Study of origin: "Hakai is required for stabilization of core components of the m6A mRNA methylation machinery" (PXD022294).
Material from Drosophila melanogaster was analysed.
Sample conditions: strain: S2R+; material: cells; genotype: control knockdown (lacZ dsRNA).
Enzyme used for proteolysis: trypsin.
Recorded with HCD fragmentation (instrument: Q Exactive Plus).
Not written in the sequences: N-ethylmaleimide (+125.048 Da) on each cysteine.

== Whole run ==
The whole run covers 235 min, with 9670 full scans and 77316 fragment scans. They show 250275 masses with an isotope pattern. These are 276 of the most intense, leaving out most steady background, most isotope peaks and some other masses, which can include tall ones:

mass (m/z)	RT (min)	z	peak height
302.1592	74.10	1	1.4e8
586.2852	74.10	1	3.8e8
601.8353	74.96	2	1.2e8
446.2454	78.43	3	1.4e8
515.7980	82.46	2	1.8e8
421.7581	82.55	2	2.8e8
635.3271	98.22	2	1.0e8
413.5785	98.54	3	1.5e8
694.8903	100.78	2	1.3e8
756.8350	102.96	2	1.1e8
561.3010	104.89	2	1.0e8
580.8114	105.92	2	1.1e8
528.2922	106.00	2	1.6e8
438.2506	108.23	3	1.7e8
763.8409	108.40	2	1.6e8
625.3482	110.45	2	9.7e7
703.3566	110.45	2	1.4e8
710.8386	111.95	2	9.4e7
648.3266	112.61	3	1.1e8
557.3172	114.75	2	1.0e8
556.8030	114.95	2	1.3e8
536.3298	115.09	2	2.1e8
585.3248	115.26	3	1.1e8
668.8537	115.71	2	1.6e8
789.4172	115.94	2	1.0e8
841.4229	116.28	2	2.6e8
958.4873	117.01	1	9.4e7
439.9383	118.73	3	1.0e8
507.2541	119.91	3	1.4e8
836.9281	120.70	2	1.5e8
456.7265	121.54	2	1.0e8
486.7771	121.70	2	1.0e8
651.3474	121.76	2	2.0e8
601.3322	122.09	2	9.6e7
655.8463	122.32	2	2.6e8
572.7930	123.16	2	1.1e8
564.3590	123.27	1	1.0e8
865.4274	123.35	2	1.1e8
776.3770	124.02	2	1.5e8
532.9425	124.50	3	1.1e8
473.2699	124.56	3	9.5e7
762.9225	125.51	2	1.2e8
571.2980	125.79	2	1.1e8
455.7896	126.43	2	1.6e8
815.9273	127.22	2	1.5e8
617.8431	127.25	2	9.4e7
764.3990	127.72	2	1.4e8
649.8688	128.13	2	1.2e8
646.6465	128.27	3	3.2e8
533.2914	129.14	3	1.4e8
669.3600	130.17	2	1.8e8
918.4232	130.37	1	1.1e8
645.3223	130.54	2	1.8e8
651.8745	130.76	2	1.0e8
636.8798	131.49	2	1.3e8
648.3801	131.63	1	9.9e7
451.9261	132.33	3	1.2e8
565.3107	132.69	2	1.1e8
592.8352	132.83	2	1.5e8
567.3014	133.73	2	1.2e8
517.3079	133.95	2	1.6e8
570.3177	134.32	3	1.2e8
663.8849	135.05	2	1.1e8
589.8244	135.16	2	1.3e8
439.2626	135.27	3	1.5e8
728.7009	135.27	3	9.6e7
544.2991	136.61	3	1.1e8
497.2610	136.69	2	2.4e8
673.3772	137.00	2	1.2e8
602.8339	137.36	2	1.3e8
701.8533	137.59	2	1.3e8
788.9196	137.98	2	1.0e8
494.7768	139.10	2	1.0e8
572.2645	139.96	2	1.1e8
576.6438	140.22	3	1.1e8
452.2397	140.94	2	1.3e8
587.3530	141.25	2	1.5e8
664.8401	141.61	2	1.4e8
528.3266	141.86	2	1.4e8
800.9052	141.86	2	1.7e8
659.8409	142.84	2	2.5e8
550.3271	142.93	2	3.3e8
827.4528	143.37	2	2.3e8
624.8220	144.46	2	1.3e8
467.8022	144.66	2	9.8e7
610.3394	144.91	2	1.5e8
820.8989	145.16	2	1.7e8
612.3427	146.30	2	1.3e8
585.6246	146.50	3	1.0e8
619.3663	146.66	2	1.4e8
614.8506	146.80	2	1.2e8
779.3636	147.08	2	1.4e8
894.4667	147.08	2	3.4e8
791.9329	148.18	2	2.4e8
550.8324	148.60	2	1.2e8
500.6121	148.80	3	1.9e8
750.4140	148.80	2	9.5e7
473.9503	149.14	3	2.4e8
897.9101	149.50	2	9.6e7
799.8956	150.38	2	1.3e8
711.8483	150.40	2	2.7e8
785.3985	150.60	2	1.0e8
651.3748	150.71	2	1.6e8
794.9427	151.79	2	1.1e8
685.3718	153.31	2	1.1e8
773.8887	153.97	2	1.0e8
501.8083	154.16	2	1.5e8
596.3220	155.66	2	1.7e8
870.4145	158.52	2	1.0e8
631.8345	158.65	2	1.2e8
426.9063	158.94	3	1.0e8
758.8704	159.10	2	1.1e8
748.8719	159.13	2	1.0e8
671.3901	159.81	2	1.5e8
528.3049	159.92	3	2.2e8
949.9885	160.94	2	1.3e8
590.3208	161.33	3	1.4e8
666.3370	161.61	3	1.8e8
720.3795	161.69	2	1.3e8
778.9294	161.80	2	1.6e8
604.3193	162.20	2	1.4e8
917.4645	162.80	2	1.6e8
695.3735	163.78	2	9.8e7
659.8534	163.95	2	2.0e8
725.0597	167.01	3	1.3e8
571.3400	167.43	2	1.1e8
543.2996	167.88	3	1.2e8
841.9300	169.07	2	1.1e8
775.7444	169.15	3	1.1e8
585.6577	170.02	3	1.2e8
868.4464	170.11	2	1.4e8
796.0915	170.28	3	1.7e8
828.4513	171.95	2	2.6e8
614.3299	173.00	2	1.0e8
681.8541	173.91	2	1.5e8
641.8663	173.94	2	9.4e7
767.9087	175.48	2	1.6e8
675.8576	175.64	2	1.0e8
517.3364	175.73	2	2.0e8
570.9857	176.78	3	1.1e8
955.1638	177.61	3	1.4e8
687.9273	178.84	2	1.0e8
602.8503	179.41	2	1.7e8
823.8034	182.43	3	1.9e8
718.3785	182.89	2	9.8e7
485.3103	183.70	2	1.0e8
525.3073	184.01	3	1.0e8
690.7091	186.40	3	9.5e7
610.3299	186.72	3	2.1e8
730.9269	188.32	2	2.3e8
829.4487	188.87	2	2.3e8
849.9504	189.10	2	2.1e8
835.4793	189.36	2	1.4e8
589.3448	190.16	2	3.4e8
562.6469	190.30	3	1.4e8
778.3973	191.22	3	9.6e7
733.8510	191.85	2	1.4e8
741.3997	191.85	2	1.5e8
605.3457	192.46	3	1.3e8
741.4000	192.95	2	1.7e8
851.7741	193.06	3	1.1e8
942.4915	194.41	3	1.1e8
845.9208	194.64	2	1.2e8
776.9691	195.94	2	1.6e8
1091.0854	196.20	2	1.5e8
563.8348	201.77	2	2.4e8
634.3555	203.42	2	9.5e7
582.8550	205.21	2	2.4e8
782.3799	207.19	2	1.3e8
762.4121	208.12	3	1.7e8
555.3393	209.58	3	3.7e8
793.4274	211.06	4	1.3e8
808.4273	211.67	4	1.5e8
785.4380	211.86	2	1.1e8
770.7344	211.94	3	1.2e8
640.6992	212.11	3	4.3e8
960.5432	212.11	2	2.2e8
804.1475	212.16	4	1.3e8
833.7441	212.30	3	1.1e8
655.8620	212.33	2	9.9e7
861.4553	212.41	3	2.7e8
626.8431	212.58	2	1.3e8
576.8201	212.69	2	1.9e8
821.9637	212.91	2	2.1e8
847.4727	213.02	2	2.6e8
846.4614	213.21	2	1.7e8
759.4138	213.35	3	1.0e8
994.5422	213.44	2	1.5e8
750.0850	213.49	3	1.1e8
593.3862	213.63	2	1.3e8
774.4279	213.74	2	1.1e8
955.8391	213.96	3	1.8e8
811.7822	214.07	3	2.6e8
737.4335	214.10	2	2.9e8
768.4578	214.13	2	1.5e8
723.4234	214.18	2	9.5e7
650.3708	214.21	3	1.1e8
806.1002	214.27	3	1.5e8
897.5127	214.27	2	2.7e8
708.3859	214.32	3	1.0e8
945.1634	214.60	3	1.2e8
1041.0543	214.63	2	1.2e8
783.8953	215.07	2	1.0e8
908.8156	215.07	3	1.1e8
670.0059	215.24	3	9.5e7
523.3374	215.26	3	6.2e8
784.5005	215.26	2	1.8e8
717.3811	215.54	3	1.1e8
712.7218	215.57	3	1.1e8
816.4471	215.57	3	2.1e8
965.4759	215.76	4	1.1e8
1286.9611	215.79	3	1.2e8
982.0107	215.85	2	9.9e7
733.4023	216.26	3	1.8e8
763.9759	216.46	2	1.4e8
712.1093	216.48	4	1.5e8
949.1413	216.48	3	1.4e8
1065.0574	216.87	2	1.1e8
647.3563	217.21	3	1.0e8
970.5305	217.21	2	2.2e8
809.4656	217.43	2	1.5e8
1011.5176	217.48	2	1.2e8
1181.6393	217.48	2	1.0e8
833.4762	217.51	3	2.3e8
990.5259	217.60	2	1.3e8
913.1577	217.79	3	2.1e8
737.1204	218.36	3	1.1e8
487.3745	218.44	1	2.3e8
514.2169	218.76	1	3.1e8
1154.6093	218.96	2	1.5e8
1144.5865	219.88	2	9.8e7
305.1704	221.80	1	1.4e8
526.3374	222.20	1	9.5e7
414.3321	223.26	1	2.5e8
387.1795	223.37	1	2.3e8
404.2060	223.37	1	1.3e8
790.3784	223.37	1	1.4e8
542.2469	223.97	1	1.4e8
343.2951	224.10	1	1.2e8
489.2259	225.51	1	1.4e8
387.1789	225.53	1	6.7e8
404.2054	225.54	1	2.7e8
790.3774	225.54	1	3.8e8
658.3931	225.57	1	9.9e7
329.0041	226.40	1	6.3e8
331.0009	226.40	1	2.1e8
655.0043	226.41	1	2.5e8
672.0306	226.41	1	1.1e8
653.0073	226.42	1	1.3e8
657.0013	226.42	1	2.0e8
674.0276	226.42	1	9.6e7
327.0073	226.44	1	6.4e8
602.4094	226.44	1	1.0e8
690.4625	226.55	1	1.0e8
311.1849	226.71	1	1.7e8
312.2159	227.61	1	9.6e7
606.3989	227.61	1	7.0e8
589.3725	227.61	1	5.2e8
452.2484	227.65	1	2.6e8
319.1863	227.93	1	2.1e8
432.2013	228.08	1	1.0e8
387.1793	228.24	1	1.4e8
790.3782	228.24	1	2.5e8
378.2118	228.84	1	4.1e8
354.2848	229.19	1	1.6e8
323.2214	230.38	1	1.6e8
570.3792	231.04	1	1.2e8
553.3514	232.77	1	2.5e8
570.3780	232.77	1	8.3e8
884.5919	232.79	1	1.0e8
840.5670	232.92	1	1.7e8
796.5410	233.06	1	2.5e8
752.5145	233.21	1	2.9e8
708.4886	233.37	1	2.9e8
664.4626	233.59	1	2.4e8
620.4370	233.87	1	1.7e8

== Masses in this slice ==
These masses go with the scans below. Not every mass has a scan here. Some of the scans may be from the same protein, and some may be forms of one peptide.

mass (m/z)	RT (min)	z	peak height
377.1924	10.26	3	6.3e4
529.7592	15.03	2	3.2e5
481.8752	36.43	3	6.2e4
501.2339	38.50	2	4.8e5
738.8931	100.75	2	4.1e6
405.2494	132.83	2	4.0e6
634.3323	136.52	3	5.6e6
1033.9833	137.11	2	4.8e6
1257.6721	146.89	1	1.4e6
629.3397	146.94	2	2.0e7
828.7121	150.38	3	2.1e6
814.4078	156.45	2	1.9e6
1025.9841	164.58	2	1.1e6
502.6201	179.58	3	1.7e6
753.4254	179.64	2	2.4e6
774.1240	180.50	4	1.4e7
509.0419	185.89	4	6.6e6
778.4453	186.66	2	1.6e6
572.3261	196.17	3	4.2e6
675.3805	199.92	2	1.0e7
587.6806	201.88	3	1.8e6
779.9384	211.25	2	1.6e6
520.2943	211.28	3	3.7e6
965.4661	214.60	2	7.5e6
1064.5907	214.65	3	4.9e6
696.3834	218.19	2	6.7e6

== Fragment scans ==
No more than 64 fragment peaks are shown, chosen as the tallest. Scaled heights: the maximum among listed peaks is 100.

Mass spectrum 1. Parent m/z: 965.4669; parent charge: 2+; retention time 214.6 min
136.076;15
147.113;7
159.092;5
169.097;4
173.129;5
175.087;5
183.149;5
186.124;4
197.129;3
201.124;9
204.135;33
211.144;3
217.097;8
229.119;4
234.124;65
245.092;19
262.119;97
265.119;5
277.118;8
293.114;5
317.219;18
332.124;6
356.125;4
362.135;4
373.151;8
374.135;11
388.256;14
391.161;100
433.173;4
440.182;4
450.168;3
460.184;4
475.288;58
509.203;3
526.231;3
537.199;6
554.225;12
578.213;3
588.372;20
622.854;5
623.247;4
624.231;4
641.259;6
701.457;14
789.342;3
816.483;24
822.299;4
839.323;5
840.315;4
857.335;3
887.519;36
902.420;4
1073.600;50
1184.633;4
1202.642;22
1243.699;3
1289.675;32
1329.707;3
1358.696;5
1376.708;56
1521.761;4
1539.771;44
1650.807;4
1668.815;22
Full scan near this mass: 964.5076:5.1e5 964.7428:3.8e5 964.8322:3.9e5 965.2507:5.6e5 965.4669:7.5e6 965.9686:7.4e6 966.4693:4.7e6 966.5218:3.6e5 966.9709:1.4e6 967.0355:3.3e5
Fragment assignments: 147.113 is y1, 204.135 is y2, 317.219 is y3, 388.256 is y4, 475.288 is y5, 588.372 is y6, 701.457 is y7, 816.483 is y8, 887.519 is y9, 1073.600 is y10, 1202.642 is y11, 1289.675 is y12, 1376.708 is y13, 1539.771 is y14, 1668.815 is y15, 262.119 is b2, 391.161 is b3, 554.225 is b4, 641.259 is b5, 857.335 is b7, 186.124 is y2-H2O, 1184.633 is y11-H2O, 1358.696 is y13-H2O, 1521.761 is y14-H2O, 1650.807 is y15-H2O, 245.092 is b2-NH3, 373.151 is b3-H2O, 374.135 is b3-NH3, 537.199 is b4-NH3, 623.247 is b5-H2O, 624.231 is b5-NH3, 839.323 is b7-H2O, 234.124 is a2, 526.231 is a4, 173.129 is internal IS-CO, 201.124 is internal IS, 229.119 is internal DL, 265.119 is internal EY-CO, 277.118 is internal FE, 293.114 is internal EY, 440.182 is internal FEY, 136.076 is Y immonium, 159.092 is W immonium
Rank 1: NFEYSSEWADLISALGK (confidence 99%)
Protein: Protein DOP1 homolog (CG15099, A1ZBE8)

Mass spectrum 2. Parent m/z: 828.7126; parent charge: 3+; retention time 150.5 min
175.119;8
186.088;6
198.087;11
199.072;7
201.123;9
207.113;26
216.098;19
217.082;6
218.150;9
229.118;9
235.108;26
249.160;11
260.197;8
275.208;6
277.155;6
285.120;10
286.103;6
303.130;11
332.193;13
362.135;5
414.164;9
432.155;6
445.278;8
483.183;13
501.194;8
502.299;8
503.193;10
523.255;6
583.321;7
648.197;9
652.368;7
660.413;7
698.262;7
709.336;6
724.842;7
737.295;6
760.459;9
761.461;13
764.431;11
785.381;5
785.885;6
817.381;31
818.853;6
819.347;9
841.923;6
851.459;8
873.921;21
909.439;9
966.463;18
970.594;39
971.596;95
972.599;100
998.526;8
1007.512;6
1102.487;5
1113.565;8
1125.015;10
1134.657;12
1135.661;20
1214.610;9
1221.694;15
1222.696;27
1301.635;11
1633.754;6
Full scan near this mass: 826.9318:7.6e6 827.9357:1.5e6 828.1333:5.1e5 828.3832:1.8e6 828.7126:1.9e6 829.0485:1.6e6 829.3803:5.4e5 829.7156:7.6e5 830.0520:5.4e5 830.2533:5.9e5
Fragment assignments: none
Rank 1: unknown

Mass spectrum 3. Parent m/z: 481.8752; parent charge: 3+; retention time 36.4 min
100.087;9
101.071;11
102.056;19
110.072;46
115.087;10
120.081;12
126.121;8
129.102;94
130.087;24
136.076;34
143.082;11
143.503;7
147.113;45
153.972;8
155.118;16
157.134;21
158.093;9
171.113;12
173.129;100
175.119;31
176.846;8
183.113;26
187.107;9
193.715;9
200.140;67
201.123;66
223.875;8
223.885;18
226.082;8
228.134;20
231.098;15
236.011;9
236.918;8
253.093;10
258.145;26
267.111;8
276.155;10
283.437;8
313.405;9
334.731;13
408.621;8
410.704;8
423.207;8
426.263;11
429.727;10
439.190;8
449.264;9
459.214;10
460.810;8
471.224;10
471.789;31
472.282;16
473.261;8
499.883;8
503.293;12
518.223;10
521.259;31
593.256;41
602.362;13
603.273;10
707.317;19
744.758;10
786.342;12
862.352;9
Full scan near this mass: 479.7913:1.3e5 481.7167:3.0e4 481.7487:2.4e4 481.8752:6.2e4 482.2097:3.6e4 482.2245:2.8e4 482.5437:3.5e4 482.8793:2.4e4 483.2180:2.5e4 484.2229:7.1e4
Fragment assignments: none
Rank 1: unknown

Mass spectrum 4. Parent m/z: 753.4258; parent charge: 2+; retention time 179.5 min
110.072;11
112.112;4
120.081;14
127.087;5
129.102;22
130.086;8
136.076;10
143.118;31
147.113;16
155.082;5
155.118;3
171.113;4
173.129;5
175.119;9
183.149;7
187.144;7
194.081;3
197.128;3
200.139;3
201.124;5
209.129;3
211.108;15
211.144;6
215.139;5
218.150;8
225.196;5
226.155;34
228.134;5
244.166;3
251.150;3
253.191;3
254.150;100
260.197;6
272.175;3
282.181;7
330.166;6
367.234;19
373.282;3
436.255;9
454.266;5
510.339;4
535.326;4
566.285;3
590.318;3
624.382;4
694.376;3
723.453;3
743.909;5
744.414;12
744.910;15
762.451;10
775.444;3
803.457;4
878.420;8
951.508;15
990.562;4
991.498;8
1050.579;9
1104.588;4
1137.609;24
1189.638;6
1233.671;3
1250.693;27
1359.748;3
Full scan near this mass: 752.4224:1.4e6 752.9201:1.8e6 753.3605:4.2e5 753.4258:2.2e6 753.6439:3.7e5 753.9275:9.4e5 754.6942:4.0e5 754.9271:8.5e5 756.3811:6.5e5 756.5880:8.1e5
Fragment assignments: 147.113 is y1, 218.150 is y2, 590.318 is y6, 803.457 is b6, 1189.638 is b10, 1359.748 is b12, 129.102 is y1-H2O, 130.086 is y1-NH3, 200.139 is y2-H2O, 201.124 is y2-NH3, 744.910 is precursor-NH3++, 120.081 is F immonium
Rank 1: RLFSWLLGSEVAK (confidence 90%)
Protein: Protein DOP1 homolog (CG15099, A1ZBE8)

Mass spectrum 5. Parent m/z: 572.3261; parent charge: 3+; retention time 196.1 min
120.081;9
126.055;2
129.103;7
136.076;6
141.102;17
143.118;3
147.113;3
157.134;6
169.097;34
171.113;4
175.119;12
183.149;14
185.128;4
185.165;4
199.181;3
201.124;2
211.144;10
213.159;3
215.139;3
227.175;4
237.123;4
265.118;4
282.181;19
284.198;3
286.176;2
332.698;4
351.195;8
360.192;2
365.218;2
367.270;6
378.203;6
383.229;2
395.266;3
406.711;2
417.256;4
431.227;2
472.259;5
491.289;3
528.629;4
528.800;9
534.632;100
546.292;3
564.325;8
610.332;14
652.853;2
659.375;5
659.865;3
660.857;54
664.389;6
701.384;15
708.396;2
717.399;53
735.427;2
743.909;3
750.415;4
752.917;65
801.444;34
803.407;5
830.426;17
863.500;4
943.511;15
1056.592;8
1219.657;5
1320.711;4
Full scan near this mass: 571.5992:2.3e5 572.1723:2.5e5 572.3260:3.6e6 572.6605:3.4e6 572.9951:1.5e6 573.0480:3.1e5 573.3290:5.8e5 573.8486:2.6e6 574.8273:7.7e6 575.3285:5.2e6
Fragment assignments: 175.119 is y1, 417.256 is y3, 564.325 is y4, 701.384 is y5, 351.195 is y5++, 830.426 is y6, 943.511 is y7, 472.259 is y7++, 1056.592 is y8, 528.800 is y8++, 1219.657 is y9, 610.332 is y9++, 1320.711 is y10, 660.857 is y10++, 717.399 is y11++, 752.917 is y12++, 801.444 is y13++, 534.632 is y13+++, 211.144 is b2, 282.181 is b3, 395.266 is b4, 659.375 is b6, 406.711 is y6-H2O++, 708.396 is y11-H2O++, 743.909 is y12-H2O++, 183.149 is a2, 367.270 is a4, 141.102 is internal PA-CO, 157.134 is internal AI-CO, 169.097 is internal PA, 185.128 is internal AI, 199.181 is internal LL-CO, 215.139 is internal IT, 227.175 is internal LL, 237.123 is internal TY-CO, 265.118 is internal TY, 286.176 is internal AIT, 360.192 is internal ITY-H2O, 378.203 is internal ITY, 383.229 is internal PAIT, 491.289 is internal ITYL, 546.292 is internal PAITY, 120.081 is F immonium, 136.076 is Y immonium
Rank 1: LPAITYLLEHFNKR (confidence 99%)
Protein: Protein DOP1 homolog (CG15099, A1ZBE8)

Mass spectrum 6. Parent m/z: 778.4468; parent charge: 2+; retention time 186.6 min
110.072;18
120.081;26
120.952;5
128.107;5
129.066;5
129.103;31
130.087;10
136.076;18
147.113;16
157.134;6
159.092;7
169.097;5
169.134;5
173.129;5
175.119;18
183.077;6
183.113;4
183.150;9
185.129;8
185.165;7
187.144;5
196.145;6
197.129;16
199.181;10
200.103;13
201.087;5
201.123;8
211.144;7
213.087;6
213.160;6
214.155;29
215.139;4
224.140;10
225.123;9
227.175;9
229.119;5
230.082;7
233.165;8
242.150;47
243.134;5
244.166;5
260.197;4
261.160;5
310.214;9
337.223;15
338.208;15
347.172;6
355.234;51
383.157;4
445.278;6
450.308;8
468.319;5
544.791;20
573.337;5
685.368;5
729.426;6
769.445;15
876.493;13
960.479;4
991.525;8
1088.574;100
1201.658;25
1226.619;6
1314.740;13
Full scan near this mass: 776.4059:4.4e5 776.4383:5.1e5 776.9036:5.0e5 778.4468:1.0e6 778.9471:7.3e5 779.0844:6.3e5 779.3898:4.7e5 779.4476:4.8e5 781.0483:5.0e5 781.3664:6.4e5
Fragment assignments: 147.113 is y1, 260.197 is y2, 445.278 is y4, 573.337 is y5, 729.426 is y7, 876.493 is y8, 991.525 is y9, 1088.574 is y10, 544.791 is y10++, 1201.658 is y11, 1314.740 is y12, 242.150 is b2, 355.234 is b3, 468.319 is b4, 129.103 is y1-H2O, 130.087 is y1-NH3, 224.140 is b2-H2O, 225.123 is b2-NH3, 337.223 is b3-H2O, 338.208 is b3-NH3, 450.308 is b4-H2O, 214.155 is a2, 769.445 is precursor-H2O++, 183.150 is internal LP-CO, 199.181 is internal LI-CO, 211.144 is internal LP, 213.087 is internal PD, 227.175 is internal LI, 120.081 is F immonium
Rank 1: QLILPDFGVQGQLK (confidence 99%)
Protein: Adenylyltransferase and sulfurtransferase MOCS3 (Mocs3, Q9VLJ8)

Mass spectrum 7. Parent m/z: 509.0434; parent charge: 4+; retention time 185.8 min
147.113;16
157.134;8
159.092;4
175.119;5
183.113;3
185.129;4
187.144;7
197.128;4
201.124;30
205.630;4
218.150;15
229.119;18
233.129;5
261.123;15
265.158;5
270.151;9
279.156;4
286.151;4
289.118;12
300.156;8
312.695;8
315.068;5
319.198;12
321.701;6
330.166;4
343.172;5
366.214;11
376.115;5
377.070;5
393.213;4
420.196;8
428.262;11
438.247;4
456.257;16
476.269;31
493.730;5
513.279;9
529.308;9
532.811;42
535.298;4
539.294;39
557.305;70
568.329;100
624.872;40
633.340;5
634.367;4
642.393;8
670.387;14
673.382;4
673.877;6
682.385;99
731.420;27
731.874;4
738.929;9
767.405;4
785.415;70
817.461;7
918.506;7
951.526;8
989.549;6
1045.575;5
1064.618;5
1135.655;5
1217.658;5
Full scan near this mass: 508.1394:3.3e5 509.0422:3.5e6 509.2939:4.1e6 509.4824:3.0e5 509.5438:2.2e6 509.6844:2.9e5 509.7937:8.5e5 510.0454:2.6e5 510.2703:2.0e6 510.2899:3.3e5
Fragment assignments: none
Rank 1: none found

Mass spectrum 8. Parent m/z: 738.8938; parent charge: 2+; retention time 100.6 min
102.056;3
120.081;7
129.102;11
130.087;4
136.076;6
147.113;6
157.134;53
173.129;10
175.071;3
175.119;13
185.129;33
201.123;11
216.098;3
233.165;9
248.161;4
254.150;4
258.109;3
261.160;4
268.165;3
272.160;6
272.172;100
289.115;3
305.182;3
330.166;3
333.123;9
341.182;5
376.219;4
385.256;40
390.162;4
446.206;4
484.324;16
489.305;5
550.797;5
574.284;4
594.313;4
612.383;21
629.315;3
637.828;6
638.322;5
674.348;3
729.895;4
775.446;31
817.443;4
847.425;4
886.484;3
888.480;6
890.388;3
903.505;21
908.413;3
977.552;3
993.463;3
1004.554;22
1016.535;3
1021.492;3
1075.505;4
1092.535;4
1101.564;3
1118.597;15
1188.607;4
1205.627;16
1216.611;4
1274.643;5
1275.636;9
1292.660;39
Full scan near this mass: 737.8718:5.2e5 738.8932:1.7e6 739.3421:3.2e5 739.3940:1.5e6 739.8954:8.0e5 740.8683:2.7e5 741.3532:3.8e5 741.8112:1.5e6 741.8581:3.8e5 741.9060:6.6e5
Fragment assignments: 175.119 is y1, 272.172 is y2, 385.256 is y3, 484.324 is y4, 612.383 is y5, 775.446 is y6, 903.505 is y7, 1004.554 is y8, 1118.597 is y9, 1292.660 is y11, 185.129 is b2, 272.160 is b3, 574.284 is b6, 993.463 is b9, 1092.535 is b10, 1205.627 is b11, 886.484 is y7-NH3, 1101.564 is y9-NH3, 550.797 is y9-H2O++, 594.313 is y10-H2O++, 1274.643 is y11-H2O, 1275.636 is y11-NH3, 637.828 is y11-H2O++, 638.322 is y11-NH3++, 254.150 is b3-H2O, 341.182 is b4-H2O, 1075.505 is b10-NH3, 157.134 is a2, 729.895 is precursor-H2O++, 173.129 is internal IS-CO, 175.071 is internal SS, 201.123 is internal IS, 216.098 is internal NT, 289.115 is internal SSN, 390.162 is internal SSNT, 136.076 is Y immonium
Rank 1: AISSNTQYQVIPR (confidence 99%)
Protein: Protein DOP1 homolog (CG15099, A1ZBE8)

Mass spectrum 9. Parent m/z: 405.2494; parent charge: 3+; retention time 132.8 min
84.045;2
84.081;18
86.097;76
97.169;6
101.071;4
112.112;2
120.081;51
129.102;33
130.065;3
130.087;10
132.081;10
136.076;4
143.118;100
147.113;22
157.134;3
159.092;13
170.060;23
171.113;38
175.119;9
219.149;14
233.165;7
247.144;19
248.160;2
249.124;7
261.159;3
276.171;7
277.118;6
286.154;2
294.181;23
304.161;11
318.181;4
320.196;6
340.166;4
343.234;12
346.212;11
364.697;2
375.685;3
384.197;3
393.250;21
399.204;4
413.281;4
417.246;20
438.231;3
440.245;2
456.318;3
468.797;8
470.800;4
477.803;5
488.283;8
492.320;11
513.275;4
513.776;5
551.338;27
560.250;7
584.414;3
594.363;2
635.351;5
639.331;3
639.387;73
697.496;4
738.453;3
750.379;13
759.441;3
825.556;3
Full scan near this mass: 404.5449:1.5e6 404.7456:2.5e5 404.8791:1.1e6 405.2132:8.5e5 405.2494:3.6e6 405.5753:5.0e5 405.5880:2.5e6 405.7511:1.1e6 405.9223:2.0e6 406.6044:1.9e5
Fragment assignments: none
Rank 1: no confident match
A peptide near this m/z would explain some peaks: IFEQLKIPVK (3+, m/z 405.59): 147.113 is y1, 261.159 is b2, 343.234 is y3, 456.318 is y4, 584.414 is y5, 697.496 is y6, 759.441 is b6, 825.556 is y7

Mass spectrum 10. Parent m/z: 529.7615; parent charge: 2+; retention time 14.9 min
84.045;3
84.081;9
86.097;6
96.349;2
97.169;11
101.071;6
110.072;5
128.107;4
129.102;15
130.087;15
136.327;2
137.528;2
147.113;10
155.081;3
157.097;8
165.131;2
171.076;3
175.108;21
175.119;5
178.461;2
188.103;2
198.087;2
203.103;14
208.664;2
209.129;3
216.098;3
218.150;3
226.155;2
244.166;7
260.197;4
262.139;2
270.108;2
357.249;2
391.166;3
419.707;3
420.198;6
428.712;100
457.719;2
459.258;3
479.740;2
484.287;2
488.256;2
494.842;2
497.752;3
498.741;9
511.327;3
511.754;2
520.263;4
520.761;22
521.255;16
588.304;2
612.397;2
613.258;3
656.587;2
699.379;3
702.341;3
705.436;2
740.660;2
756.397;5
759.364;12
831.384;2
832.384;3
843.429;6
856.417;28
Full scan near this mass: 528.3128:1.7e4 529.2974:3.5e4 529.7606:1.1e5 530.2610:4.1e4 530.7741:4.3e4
Fragment assignments: 147.113 is y1, 244.166 is y2, 459.258 is y4, 588.304 is y5, 702.341 is y6, 759.364 is y7, 856.417 is y8, 428.712 is y8++, 203.103 is b2, 129.102 is y1-H2O, 130.087 is y1-NH3, 226.155 is y2-H2O, 419.707 is y8-H2O++, 420.198 is y8-NH3++, 175.108 is a2, 155.081 is internal PG, 188.103 is internal TN-CO, 198.087 is internal TN-H2O, 216.098 is internal TN, 613.258 is internal PGNETN, 84.045 is E-H2O immonium, 84.081 is K-NH3 immonium
Rank 1: TTPGNETNPK (confidence 99%)
Protein: FI09324p (CG30423-RB, B3DMN9)

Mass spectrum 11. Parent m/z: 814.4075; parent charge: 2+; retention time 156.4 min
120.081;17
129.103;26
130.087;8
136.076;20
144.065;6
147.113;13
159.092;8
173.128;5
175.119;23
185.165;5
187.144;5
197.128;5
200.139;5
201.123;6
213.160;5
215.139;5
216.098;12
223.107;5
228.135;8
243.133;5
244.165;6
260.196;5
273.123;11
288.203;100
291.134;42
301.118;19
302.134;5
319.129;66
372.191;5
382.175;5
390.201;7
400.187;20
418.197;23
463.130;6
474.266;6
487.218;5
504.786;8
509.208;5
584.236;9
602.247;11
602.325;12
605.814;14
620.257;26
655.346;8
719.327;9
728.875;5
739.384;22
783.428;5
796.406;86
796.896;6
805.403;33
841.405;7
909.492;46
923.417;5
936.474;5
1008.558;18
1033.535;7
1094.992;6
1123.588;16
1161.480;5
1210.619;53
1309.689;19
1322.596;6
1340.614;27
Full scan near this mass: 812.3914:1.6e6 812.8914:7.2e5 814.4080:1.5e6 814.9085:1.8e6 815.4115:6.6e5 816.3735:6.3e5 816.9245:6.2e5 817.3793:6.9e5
Fragment assignments: none
Rank 1: not identified

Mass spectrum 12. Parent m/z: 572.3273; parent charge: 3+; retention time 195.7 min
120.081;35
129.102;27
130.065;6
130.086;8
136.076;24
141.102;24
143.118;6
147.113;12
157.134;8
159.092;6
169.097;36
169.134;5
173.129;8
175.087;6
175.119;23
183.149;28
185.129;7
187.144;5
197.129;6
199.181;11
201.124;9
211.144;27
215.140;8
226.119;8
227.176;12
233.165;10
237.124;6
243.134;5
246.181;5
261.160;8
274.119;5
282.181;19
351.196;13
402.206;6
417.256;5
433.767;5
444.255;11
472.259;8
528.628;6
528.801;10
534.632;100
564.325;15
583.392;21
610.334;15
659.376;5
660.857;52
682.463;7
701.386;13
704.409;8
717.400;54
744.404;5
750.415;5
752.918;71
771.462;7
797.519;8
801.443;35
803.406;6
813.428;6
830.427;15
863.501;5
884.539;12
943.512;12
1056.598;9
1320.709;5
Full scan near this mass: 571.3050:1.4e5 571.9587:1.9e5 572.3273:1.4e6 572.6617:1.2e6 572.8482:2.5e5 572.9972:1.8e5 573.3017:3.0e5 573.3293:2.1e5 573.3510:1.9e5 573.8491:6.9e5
Same precursor as scan 5 and at about the same time. Shared peaks include that scan's y8++, y9++, y10, y10++, y11++, y12++, y13++ and y13+++.
Fragment assignments: 175.119 is y1, 417.256 is y3, 564.325 is y4, 701.386 is y5, 351.196 is y5++, 830.427 is y6, 943.512 is y7, 472.259 is y7++, 1056.598 is y8, 528.801 is y8++, 610.334 is y9++, 1320.709 is y10, 660.857 is y10++, 717.400 is y11++, 752.918 is y12++, 801.443 is y13++, 534.632 is y13+++, 211.144 is b2, 282.181 is b3, 659.376 is b6, 744.404 is y12-NH3++, 183.149 is a2, 141.102 is internal PA-CO, 157.134 is internal AI-CO, 169.097 is internal PA, 185.129 is internal AI, 187.144 is internal IT-CO, 197.129 is internal IT-H2O, 199.181 is internal LL-CO, 215.140 is internal IT, 227.176 is internal LL, 243.134 is internal LE, 120.081 is F immonium, 136.076 is Y immonium
Rank 1: LPAITYLLEHFNKR (confidence 99%)
Protein: Protein DOP1 homolog (CG15099, A1ZBE8)

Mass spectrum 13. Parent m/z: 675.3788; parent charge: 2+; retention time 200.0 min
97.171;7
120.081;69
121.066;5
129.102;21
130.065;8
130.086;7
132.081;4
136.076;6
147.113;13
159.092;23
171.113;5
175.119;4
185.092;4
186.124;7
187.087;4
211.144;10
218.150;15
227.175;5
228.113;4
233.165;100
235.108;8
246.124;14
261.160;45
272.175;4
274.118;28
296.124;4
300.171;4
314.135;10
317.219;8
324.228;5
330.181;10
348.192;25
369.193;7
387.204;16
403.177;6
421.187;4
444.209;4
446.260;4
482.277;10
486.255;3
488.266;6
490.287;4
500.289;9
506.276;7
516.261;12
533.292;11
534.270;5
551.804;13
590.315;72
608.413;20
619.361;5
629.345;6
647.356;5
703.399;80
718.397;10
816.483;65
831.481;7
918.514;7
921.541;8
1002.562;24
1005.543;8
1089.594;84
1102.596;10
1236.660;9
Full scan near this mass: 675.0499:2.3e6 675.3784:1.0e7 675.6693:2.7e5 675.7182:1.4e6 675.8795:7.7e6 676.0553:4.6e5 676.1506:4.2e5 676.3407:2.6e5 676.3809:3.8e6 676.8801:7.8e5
Against scan 4, this peptide measures about 156.09 Da lighter. Shared peaks include scan 4's y1, y2 and y6. Shifted by that mass: scan 4's b6 to 647.356 (b5 here).
Fragment assignments: 147.113 is y1, 218.150 is y2, 317.219 is y3, 446.260 is y4, 533.292 is y5, 590.315 is y6, 703.399 is y7, 816.483 is y8, 1002.562 is y9, 1089.594 is y10, 1236.660 is y11, 261.160 is b2, 348.192 is b3, 534.270 is b4, 647.356 is b5, 129.102 is y1-H2O, 130.086 is y1-NH3, 330.181 is b3-H2O, 516.261 is b4-H2O, 629.345 is b5-H2O, 233.165 is a2, 506.276 is a4, 619.361 is a5, 171.113 is internal LG, 227.175 is internal LL, 235.108 is internal FS, 246.124 is internal SW-CO, 272.175 is internal WL-CO, 274.118 is internal SW, 300.171 is internal WL, 369.193 is internal SWL-H2O, 387.204 is internal SWL, 403.177 is internal FSW-H2O, 421.187 is internal FSW, 500.289 is internal SWLL, 120.081 is F immonium, 159.092 is W immonium
Rank 1: LFSWLLGSEVAK (confidence 99%)
Protein: Protein DOP1 homolog (CG15099, A1ZBE8)
Probable second peptide in the scan: VGKPLLPTDPSSLVEEITK (3+, m/z 675.05): 490.287 is y4, 608.413 is b6, 718.397 is y6, 831.481 is y7, 918.514 is y8, 921.541 is b9, 1005.543 is y9, 1102.596 is y10

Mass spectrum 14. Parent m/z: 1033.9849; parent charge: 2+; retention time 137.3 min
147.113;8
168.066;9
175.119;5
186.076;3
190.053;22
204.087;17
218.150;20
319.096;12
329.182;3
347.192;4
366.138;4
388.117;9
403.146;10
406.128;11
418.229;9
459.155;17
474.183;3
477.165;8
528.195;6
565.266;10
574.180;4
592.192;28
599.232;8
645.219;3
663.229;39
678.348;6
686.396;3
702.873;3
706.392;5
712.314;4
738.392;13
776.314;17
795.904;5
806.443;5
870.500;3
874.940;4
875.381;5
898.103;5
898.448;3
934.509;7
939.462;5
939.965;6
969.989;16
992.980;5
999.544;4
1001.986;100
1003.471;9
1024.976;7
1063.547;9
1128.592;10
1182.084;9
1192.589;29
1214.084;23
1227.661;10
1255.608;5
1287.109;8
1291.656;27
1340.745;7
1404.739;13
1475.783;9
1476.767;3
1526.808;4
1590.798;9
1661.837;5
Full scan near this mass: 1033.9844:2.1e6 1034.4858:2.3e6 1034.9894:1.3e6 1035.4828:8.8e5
Fragment assignments: 147.113 is y1, 218.150 is y2, 347.192 is y3, 418.229 is y4, 565.266 is y5, 678.348 is y6, 806.443 is y7, 934.509 is y8, 1063.547 is y9, 1192.589 is y10, 1291.656 is y11, 1404.739 is y12, 702.873 is y12++, 1475.783 is y13, 738.392 is y13++, 1590.798 is y14, 795.904 is y14++, 1661.837 is y15, 874.940 is y16++, 939.462 is y17++, 190.053 is b1, 319.096 is b2, 406.128 is b3, 477.165 is b4, 592.192 is b5, 663.229 is b6, 776.314 is b7, 875.381 is b8, 329.182 is y3-H2O, 870.500 is y8-CH4SO, 999.544 is y9-CH4SO, 1128.592 is y10-CH4SO, 1227.661 is y11-CH4SO, 1340.745 is y12-CH4SO, 706.392 is y13-CH4SO++, 1526.808 is y14-CH4SO, 388.117 is b3-H2O, 459.155 is b4-H2O, 528.195 is b5-CH4SO, 574.180 is b5-H2O, 599.232 is b6-CH4SO, 645.219 is b6-H2O, 712.314 is b7-CH4SO, 1001.986 is precursor-CH4SO++, 1024.976 is precursor-H2O++, 403.146 is internal ESAD, 939.965 is y17++ M+1
Rank 1: [Acetyl]-M[Oxidation]ESADALVEEQKLM[Oxidation]AEAK (confidence 99%)
Protein: Protein DOP1 homolog (CG15099, A1ZBE8)

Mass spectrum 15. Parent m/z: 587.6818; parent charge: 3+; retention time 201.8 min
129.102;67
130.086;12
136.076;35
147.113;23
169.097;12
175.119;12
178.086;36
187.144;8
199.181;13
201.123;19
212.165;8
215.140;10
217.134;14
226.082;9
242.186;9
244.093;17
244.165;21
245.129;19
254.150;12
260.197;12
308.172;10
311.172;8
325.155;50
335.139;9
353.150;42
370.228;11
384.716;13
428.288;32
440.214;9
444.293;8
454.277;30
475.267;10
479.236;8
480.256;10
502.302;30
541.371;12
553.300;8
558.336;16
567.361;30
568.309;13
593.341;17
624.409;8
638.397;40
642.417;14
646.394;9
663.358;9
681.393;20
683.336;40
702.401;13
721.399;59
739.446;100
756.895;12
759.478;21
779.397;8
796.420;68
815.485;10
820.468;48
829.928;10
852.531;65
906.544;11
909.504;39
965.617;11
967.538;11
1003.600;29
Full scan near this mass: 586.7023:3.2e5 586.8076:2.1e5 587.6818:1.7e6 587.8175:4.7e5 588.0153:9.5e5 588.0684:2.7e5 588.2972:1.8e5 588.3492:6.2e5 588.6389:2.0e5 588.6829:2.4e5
Fragment assignments: 147.113 is y1, 260.197 is y2, 454.277 is y4, 567.361 is y5, 638.397 is y6, 739.446 is y7, 370.228 is y7++, 852.531 is y8, 965.617 is y9, 683.336 is b6, 796.420 is b7, 909.504 is b8, 129.102 is y1-H2O, 130.086 is y1-NH3, 242.186 is y2-H2O, 779.397 is b7-NH3, 201.123 is a2, 308.172 is internal LGH, 440.214 is internal PDNL, 553.300 is internal PDNLL
Rank 1: DLKPDNLLITALGHIK (confidence 99%)
Protein: non-specific serine/threonine protein kinase (dop, Q9VUQ9)

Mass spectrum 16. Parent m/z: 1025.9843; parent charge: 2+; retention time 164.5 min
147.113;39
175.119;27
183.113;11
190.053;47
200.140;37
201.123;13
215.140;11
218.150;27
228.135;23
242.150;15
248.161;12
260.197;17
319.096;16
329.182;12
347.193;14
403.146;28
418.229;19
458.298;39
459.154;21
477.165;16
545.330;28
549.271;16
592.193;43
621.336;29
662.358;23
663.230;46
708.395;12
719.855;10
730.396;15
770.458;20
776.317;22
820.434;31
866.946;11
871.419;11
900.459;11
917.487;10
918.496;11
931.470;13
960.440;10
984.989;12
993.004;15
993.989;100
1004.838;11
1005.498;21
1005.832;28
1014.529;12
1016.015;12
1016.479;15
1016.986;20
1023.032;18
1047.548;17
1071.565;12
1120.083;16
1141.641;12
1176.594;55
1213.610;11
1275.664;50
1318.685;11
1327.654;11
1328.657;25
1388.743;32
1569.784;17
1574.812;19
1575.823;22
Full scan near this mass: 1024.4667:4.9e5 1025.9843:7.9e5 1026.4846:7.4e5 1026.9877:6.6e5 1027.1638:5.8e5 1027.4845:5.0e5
Against scan 14, this peptide measures about 16.00 Da lighter. Recurring here: that scan's b4, b5, b6, b7, y1, y2, y3 and y4. Shifted by that mass: scan 14's y5 to 549.271, y6 to 662.358, y9 to 1047.548, y10 to 1176.594, y11 to 1275.664.
Fragment assignments: 147.113 is y1, 218.150 is y2, 347.193 is y3, 418.229 is y4, 549.271 is y5, 662.358 is y6, 1047.548 is y9, 1176.594 is y10, 1275.664 is y11, 1388.743 is y12, 730.396 is y13++, 1574.812 is y14, 866.946 is y16++, 931.470 is y17++, 190.053 is b1, 319.096 is b2, 477.165 is b4, 592.193 is b5, 663.230 is b6, 776.317 is b7, 200.140 is y2-H2O, 201.123 is y2-NH3, 329.182 is y3-H2O, 459.154 is b4-H2O, 993.989 is precursor-CH4SO++, 1016.986 is precursor-H2O++, 403.146 is internal ESAD, 1575.823 is y14 M+1
Rank 1: [Acetyl]-M[Oxidation]ESADALVEEQKLMAEAK (confidence 99%)
Protein: Protein DOP1 homolog (CG15099, A1ZBE8)

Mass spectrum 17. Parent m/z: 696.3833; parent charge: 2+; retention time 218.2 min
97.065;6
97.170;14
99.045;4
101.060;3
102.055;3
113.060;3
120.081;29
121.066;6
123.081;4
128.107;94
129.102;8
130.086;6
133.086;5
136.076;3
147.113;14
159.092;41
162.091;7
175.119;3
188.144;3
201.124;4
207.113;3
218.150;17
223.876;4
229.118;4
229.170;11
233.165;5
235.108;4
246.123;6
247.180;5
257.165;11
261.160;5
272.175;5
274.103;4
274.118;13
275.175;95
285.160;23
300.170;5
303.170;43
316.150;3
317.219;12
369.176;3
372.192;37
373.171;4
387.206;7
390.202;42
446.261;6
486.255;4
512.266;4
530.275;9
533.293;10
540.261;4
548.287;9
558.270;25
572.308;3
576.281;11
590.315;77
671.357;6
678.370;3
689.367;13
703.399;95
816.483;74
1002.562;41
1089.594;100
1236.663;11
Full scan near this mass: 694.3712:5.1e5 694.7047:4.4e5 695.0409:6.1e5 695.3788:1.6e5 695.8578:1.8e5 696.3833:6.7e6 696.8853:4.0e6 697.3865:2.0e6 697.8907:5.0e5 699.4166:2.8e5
Relative to scan 13, the neutral mass is about 42.01 Da heavier. The peaks in common include that scan's y4, y5, y6, y7, y8, y9, y10 and y11. Shifted by that mass: that scan's b2 to 303.170, b3 to 390.202, b4 to 576.281, b5 to 689.367.
Fragment assignments: 147.113 is y1, 218.150 is y2, 317.219 is y3, 446.261 is y4, 533.293 is y5, 590.315 is y6, 703.399 is y7, 816.483 is y8, 1002.562 is y9, 1089.594 is y10, 1236.663 is y11, 303.170 is b2, 390.202 is b3, 576.281 is b4, 689.367 is b5, 129.102 is y1-H2O, 130.086 is y1-NH3, 201.124 is y2-NH3, 572.308 is y6-H2O, 285.160 is b2-H2O, 372.192 is b3-H2O, 558.270 is b4-H2O, 671.357 is b5-H2O, 128.107 is a1, 275.175 is a2, 548.287 is a4, 207.113 is internal FS-CO, 229.118 is internal EV, 235.108 is internal FS, 246.123 is internal SW-CO, 272.175 is internal WL-CO, 274.103 is internal GSE, 274.118 is internal SW, 300.170 is internal WL, 316.150 is internal SEV, 373.171 is internal GSEV, 102.055 is E immonium, 120.081 is F immonium, 159.092 is W immonium
Rank 1: [Acetyl]-LFSWLLGSEVAK (confidence 85%)
Protein: Protein DOP1 homolog (CG15099, A1ZBE8)

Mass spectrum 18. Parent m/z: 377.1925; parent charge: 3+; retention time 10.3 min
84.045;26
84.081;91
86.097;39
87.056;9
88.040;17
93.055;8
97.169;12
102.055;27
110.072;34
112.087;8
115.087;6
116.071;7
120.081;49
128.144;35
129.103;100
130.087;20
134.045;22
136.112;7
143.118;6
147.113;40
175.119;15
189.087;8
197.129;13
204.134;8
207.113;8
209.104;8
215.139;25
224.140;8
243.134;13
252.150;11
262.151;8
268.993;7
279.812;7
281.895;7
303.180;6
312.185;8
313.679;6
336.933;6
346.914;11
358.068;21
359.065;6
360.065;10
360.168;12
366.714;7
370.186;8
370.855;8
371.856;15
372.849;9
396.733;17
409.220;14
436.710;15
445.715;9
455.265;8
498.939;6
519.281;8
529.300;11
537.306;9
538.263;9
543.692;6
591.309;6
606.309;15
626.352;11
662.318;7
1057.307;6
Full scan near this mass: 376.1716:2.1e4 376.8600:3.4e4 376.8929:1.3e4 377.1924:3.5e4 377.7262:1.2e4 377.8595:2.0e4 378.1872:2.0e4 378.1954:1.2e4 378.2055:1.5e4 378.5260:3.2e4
Fragment assignments: none
Rank 1: no peptide assigned

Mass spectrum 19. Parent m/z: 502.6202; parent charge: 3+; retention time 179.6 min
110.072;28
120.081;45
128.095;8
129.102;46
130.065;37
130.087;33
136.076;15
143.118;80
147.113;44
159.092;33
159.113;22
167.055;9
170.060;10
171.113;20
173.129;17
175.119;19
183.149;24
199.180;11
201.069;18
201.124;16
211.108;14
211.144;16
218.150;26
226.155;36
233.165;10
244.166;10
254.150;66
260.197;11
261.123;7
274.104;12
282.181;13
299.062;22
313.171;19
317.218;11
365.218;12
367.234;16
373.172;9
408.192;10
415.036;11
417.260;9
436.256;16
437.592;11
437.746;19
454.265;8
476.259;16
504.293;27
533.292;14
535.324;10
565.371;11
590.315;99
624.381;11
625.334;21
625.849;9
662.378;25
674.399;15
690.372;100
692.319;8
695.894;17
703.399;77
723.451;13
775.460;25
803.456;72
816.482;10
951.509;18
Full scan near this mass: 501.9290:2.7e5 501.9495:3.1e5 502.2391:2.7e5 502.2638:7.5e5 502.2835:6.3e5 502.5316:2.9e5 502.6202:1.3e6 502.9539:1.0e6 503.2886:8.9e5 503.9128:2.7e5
The same neutral mass as scan 4, in a different charge state and at about the same time. The peaks in common include scan 4's b6, y1, y2 and y6.
Fragment assignments: 147.113 is y1, 218.150 is y2, 317.218 is y3, 159.113 is y3++, 533.292 is y5, 590.315 is y6, 703.399 is y7, 816.482 is y8, 417.260 is b3, 504.293 is b4, 690.372 is b5, 803.456 is b6, 129.102 is y1-H2O, 130.087 is y1-NH3, 201.124 is y2-NH3, 662.378 is a5, 775.460 is a6, 143.118 is internal LG-CO, 171.113 is internal LG, 274.104 is internal GSE, 373.172 is internal GSEV, 120.081 is F immonium, 159.092 is W immonium
Rank 1: RLFSWLLGSEVAK (confidence 99%)
Protein: Protein DOP1 homolog (CG15099, A1ZBE8)

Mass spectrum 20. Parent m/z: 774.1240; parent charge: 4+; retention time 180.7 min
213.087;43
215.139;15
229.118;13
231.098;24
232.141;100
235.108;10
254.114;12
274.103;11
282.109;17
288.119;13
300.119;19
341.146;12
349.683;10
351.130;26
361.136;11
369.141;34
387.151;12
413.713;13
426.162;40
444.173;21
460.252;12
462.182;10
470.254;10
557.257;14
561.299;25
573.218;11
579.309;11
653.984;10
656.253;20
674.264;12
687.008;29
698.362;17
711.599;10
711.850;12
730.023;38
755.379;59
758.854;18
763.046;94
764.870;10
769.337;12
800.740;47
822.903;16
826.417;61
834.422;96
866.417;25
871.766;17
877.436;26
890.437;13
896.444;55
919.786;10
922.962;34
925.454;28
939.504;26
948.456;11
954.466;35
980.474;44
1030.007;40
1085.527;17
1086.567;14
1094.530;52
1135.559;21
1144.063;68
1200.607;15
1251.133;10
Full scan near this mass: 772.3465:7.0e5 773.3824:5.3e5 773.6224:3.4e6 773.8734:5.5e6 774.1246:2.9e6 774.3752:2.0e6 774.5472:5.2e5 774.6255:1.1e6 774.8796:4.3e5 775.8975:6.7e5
Fragment assignments: none
Rank 1: unassigned
A peptide near this m/z would explain some peaks: ETSSGETIVEVDLSKEDDAFLAGHTIDGR (4+, m/z 773.62): 231.098 is b2, 232.141 is y2, 460.252 is y4, 462.182 is b5, 561.299 is y5, 698.362 is y6, 755.379 is y7, 826.417 is y8, 939.504 is y9, 1086.567 is y10

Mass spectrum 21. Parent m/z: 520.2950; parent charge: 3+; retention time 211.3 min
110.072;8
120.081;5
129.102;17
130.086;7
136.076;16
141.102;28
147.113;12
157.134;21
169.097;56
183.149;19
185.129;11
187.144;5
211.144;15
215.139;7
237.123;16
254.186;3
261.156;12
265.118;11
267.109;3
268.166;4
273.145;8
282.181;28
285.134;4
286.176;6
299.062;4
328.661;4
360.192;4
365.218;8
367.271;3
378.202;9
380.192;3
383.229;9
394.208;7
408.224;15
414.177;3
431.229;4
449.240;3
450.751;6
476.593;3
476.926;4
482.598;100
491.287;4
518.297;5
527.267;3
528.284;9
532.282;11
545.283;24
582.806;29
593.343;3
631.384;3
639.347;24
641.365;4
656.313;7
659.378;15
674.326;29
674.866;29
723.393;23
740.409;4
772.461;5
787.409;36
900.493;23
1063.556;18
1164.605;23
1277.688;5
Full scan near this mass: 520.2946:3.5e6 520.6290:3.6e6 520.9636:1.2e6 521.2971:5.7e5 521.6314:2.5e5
Against scan 5, this peptide measures about 156.09 Da lighter. The peaks in common include scan 5's b2, b3 and b6. Moved by the same mass, divided by the ion's charge: that scan's y3 to 261.156 (y2 here), y4 to 408.224 (y3 here), y5 to 545.283 (y4 here), y5++ to 273.145 (y4++ here), y6 to 674.326 (y5 here).
Fragment assignments: 147.113 is y1, 261.156 is y2, 408.224 is y3, 545.283 is y4, 273.145 is y4++, 674.326 is y5, 787.409 is y6, 394.208 is y6++, 900.493 is y7, 450.751 is y7++, 1063.556 is y8, 532.282 is y8++, 1164.605 is y9, 582.806 is y9++, 1277.688 is y10, 639.347 is y10++, 674.866 is y11++, 723.393 is y12++, 482.598 is y12+++, 211.144 is b2, 282.181 is b3, 659.378 is b6, 772.461 is b7, 129.102 is y1-H2O, 130.086 is y1-NH3, 656.313 is y5-H2O, 328.661 is y5-H2O++, 641.365 is b6-H2O, 183.149 is a2, 254.186 is a3, 631.384 is a6, 141.102 is internal PA-CO, 157.134 is internal AI-CO, 169.097 is internal PA, 185.129 is internal AI, 187.144 is internal IT-CO, 215.139 is internal IT, 237.123 is internal TY-CO, 265.118 is internal TY, 267.109 is internal EH, 268.166 is internal AIT-H2O, 285.134 is internal HF, 286.176 is internal AIT, 360.192 is internal ITY-H2O, 378.202 is internal ITY, 380.192 is internal LEH, 383.229 is internal PAIT, 414.177 is internal EHF, 449.240 is internal AITY, 491.287 is internal ITYL, 110.072 is H immonium, 120.081 is F immonium, 136.076 is Y immonium
Rank 1: LPAITYLLEHFNK (confidence 90%)
Protein: Protein DOP1 homolog (CG15099, A1ZBE8)

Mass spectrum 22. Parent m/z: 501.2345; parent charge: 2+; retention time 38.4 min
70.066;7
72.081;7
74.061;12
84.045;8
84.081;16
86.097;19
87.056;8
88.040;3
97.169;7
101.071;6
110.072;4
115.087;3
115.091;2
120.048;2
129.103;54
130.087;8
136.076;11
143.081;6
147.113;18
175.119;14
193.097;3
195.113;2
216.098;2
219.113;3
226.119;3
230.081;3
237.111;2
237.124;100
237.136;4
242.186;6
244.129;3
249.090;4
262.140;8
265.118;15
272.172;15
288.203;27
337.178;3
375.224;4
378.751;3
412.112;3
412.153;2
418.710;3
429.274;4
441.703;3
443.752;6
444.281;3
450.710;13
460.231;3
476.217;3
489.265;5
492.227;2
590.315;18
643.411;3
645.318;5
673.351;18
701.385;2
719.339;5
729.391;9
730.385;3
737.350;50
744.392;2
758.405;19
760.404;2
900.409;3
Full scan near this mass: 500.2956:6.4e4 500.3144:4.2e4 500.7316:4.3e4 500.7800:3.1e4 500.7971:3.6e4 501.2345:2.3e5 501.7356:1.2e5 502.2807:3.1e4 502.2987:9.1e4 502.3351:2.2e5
Fragment assignments: 147.113 is y1, 262.140 is y2, 375.224 is y3, 489.265 is y4, 590.315 is y5, 737.350 is y6, 900.409 is y7, 450.710 is y7++, 265.118 is b2, 412.153 is b3, 129.103 is y1-H2O, 130.087 is y1-NH3, 244.129 is y2-H2O, 673.351 is y6-CH4SO, 719.339 is y6-H2O, 418.710 is y7-CH4SO++, 441.703 is y7-H2O++, 74.061 is a1, 237.124 is a2, 492.227 is precursor-H2O++, 216.098 is internal TN, 249.090 is internal M[Oxidation]T, 476.217 is internal M[Oxidation]TNI, 84.081 is K-NH3 immonium, 86.097 is L/I immonium, 87.056 is N immonium, 88.040 is D immonium, 136.076 is Y immonium
Rank 1: TYM[Oxidation]TNIDK (confidence 99%)
Protein: Protein DOP1 homolog (CG15099, A1ZBE8)

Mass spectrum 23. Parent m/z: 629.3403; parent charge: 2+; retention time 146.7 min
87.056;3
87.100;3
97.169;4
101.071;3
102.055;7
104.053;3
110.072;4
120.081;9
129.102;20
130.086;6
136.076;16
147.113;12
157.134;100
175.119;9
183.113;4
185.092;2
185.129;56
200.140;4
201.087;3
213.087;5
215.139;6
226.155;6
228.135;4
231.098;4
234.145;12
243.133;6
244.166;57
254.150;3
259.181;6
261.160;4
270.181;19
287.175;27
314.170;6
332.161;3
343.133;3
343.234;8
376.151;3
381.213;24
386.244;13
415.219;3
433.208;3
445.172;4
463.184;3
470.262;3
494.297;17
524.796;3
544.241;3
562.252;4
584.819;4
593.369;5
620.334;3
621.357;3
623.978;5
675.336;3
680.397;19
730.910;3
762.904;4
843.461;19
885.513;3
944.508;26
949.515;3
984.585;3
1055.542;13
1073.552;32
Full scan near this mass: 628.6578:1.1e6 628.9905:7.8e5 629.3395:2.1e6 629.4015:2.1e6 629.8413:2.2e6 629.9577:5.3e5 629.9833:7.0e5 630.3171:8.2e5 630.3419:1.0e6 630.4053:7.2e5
Fragment assignments: 147.113 is y1, 234.145 is y2, 381.213 is y3, 494.297 is y4, 593.369 is y5, 680.397 is y6, 843.461 is y7, 944.508 is y8, 1073.552 is y9, 185.129 is b2, 314.170 is b3, 415.219 is b4, 129.102 is y1-H2O, 130.086 is y1-NH3, 1055.542 is y9-H2O, 584.819 is y10-H2O++, 157.134 is a2, 620.334 is precursor-H2O++, 213.087 is internal ET-H2O, 215.139 is internal LE-CO, 231.098 is internal ET, 243.133 is internal LE, 261.160 is internal IF, 102.055 is E immonium, 120.081 is F immonium, 136.076 is Y immonium
Rank 1: ALETYSVIFSK (confidence 99%)
Protein: Protein DOP1 homolog (CG15099, A1ZBE8)

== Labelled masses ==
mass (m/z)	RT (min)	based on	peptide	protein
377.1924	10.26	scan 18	not assigned	-
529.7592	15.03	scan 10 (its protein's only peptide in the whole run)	TTPGNETNPK	FI09324p (B3DMN9) (rests on one peptide)
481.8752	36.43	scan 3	not assigned	-
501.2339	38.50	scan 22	TYM[Oxidation]TNIDK	CG15099
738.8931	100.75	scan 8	AISSNTQYQVIPR	CG15099
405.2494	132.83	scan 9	not assigned	-
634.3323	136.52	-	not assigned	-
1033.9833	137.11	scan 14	[Acetyl]-M[Oxidation]ESADALVEEQKLM[Oxidation]AEAK	CG15099
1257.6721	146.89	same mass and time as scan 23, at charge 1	ALETYSVIFSK	CG15099
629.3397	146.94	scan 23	ALETYSVIFSK	CG15099
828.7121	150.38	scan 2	not assigned	-
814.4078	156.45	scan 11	not assigned	-
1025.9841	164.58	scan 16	[Acetyl]-M[Oxidation]ESADALVEEQKLMAEAK	CG15099
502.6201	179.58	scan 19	RLFSWLLGSEVAK	CG15099
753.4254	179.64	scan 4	RLFSWLLGSEVAK	CG15099
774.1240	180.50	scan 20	not assigned	-
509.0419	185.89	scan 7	not assigned	-
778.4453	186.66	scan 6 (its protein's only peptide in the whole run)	QLILPDFGVQGQLK	Mocs3 (rests on one peptide)
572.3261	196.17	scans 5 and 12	LPAITYLLEHFNKR	CG15099
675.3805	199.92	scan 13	LFSWLLGSEVAK	CG15099
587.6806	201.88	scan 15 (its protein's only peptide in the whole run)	DLKPDNLLITALGHIK	dop (rests on one peptide)
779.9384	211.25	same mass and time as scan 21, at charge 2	LPAITYLLEHFNK	CG15099
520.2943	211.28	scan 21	LPAITYLLEHFNK	CG15099
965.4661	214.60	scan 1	NFEYSSEWADLISALGK	CG15099
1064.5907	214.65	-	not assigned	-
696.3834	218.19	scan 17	[Acetyl]-LFSWLLGSEVAK	CG15099

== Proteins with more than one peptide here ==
- Scans 1, 4, 5, 8, 12, 13, 14, 16, 17, 19, 21, 22 and 23: 9 peptides of Protein DOP1 homolog (CG15099, A1ZBE8). These scans cover residues 1-18, 21-28, 32-48, 52-64, 88-98, 201-214 and 291-303 of its 2599 residues.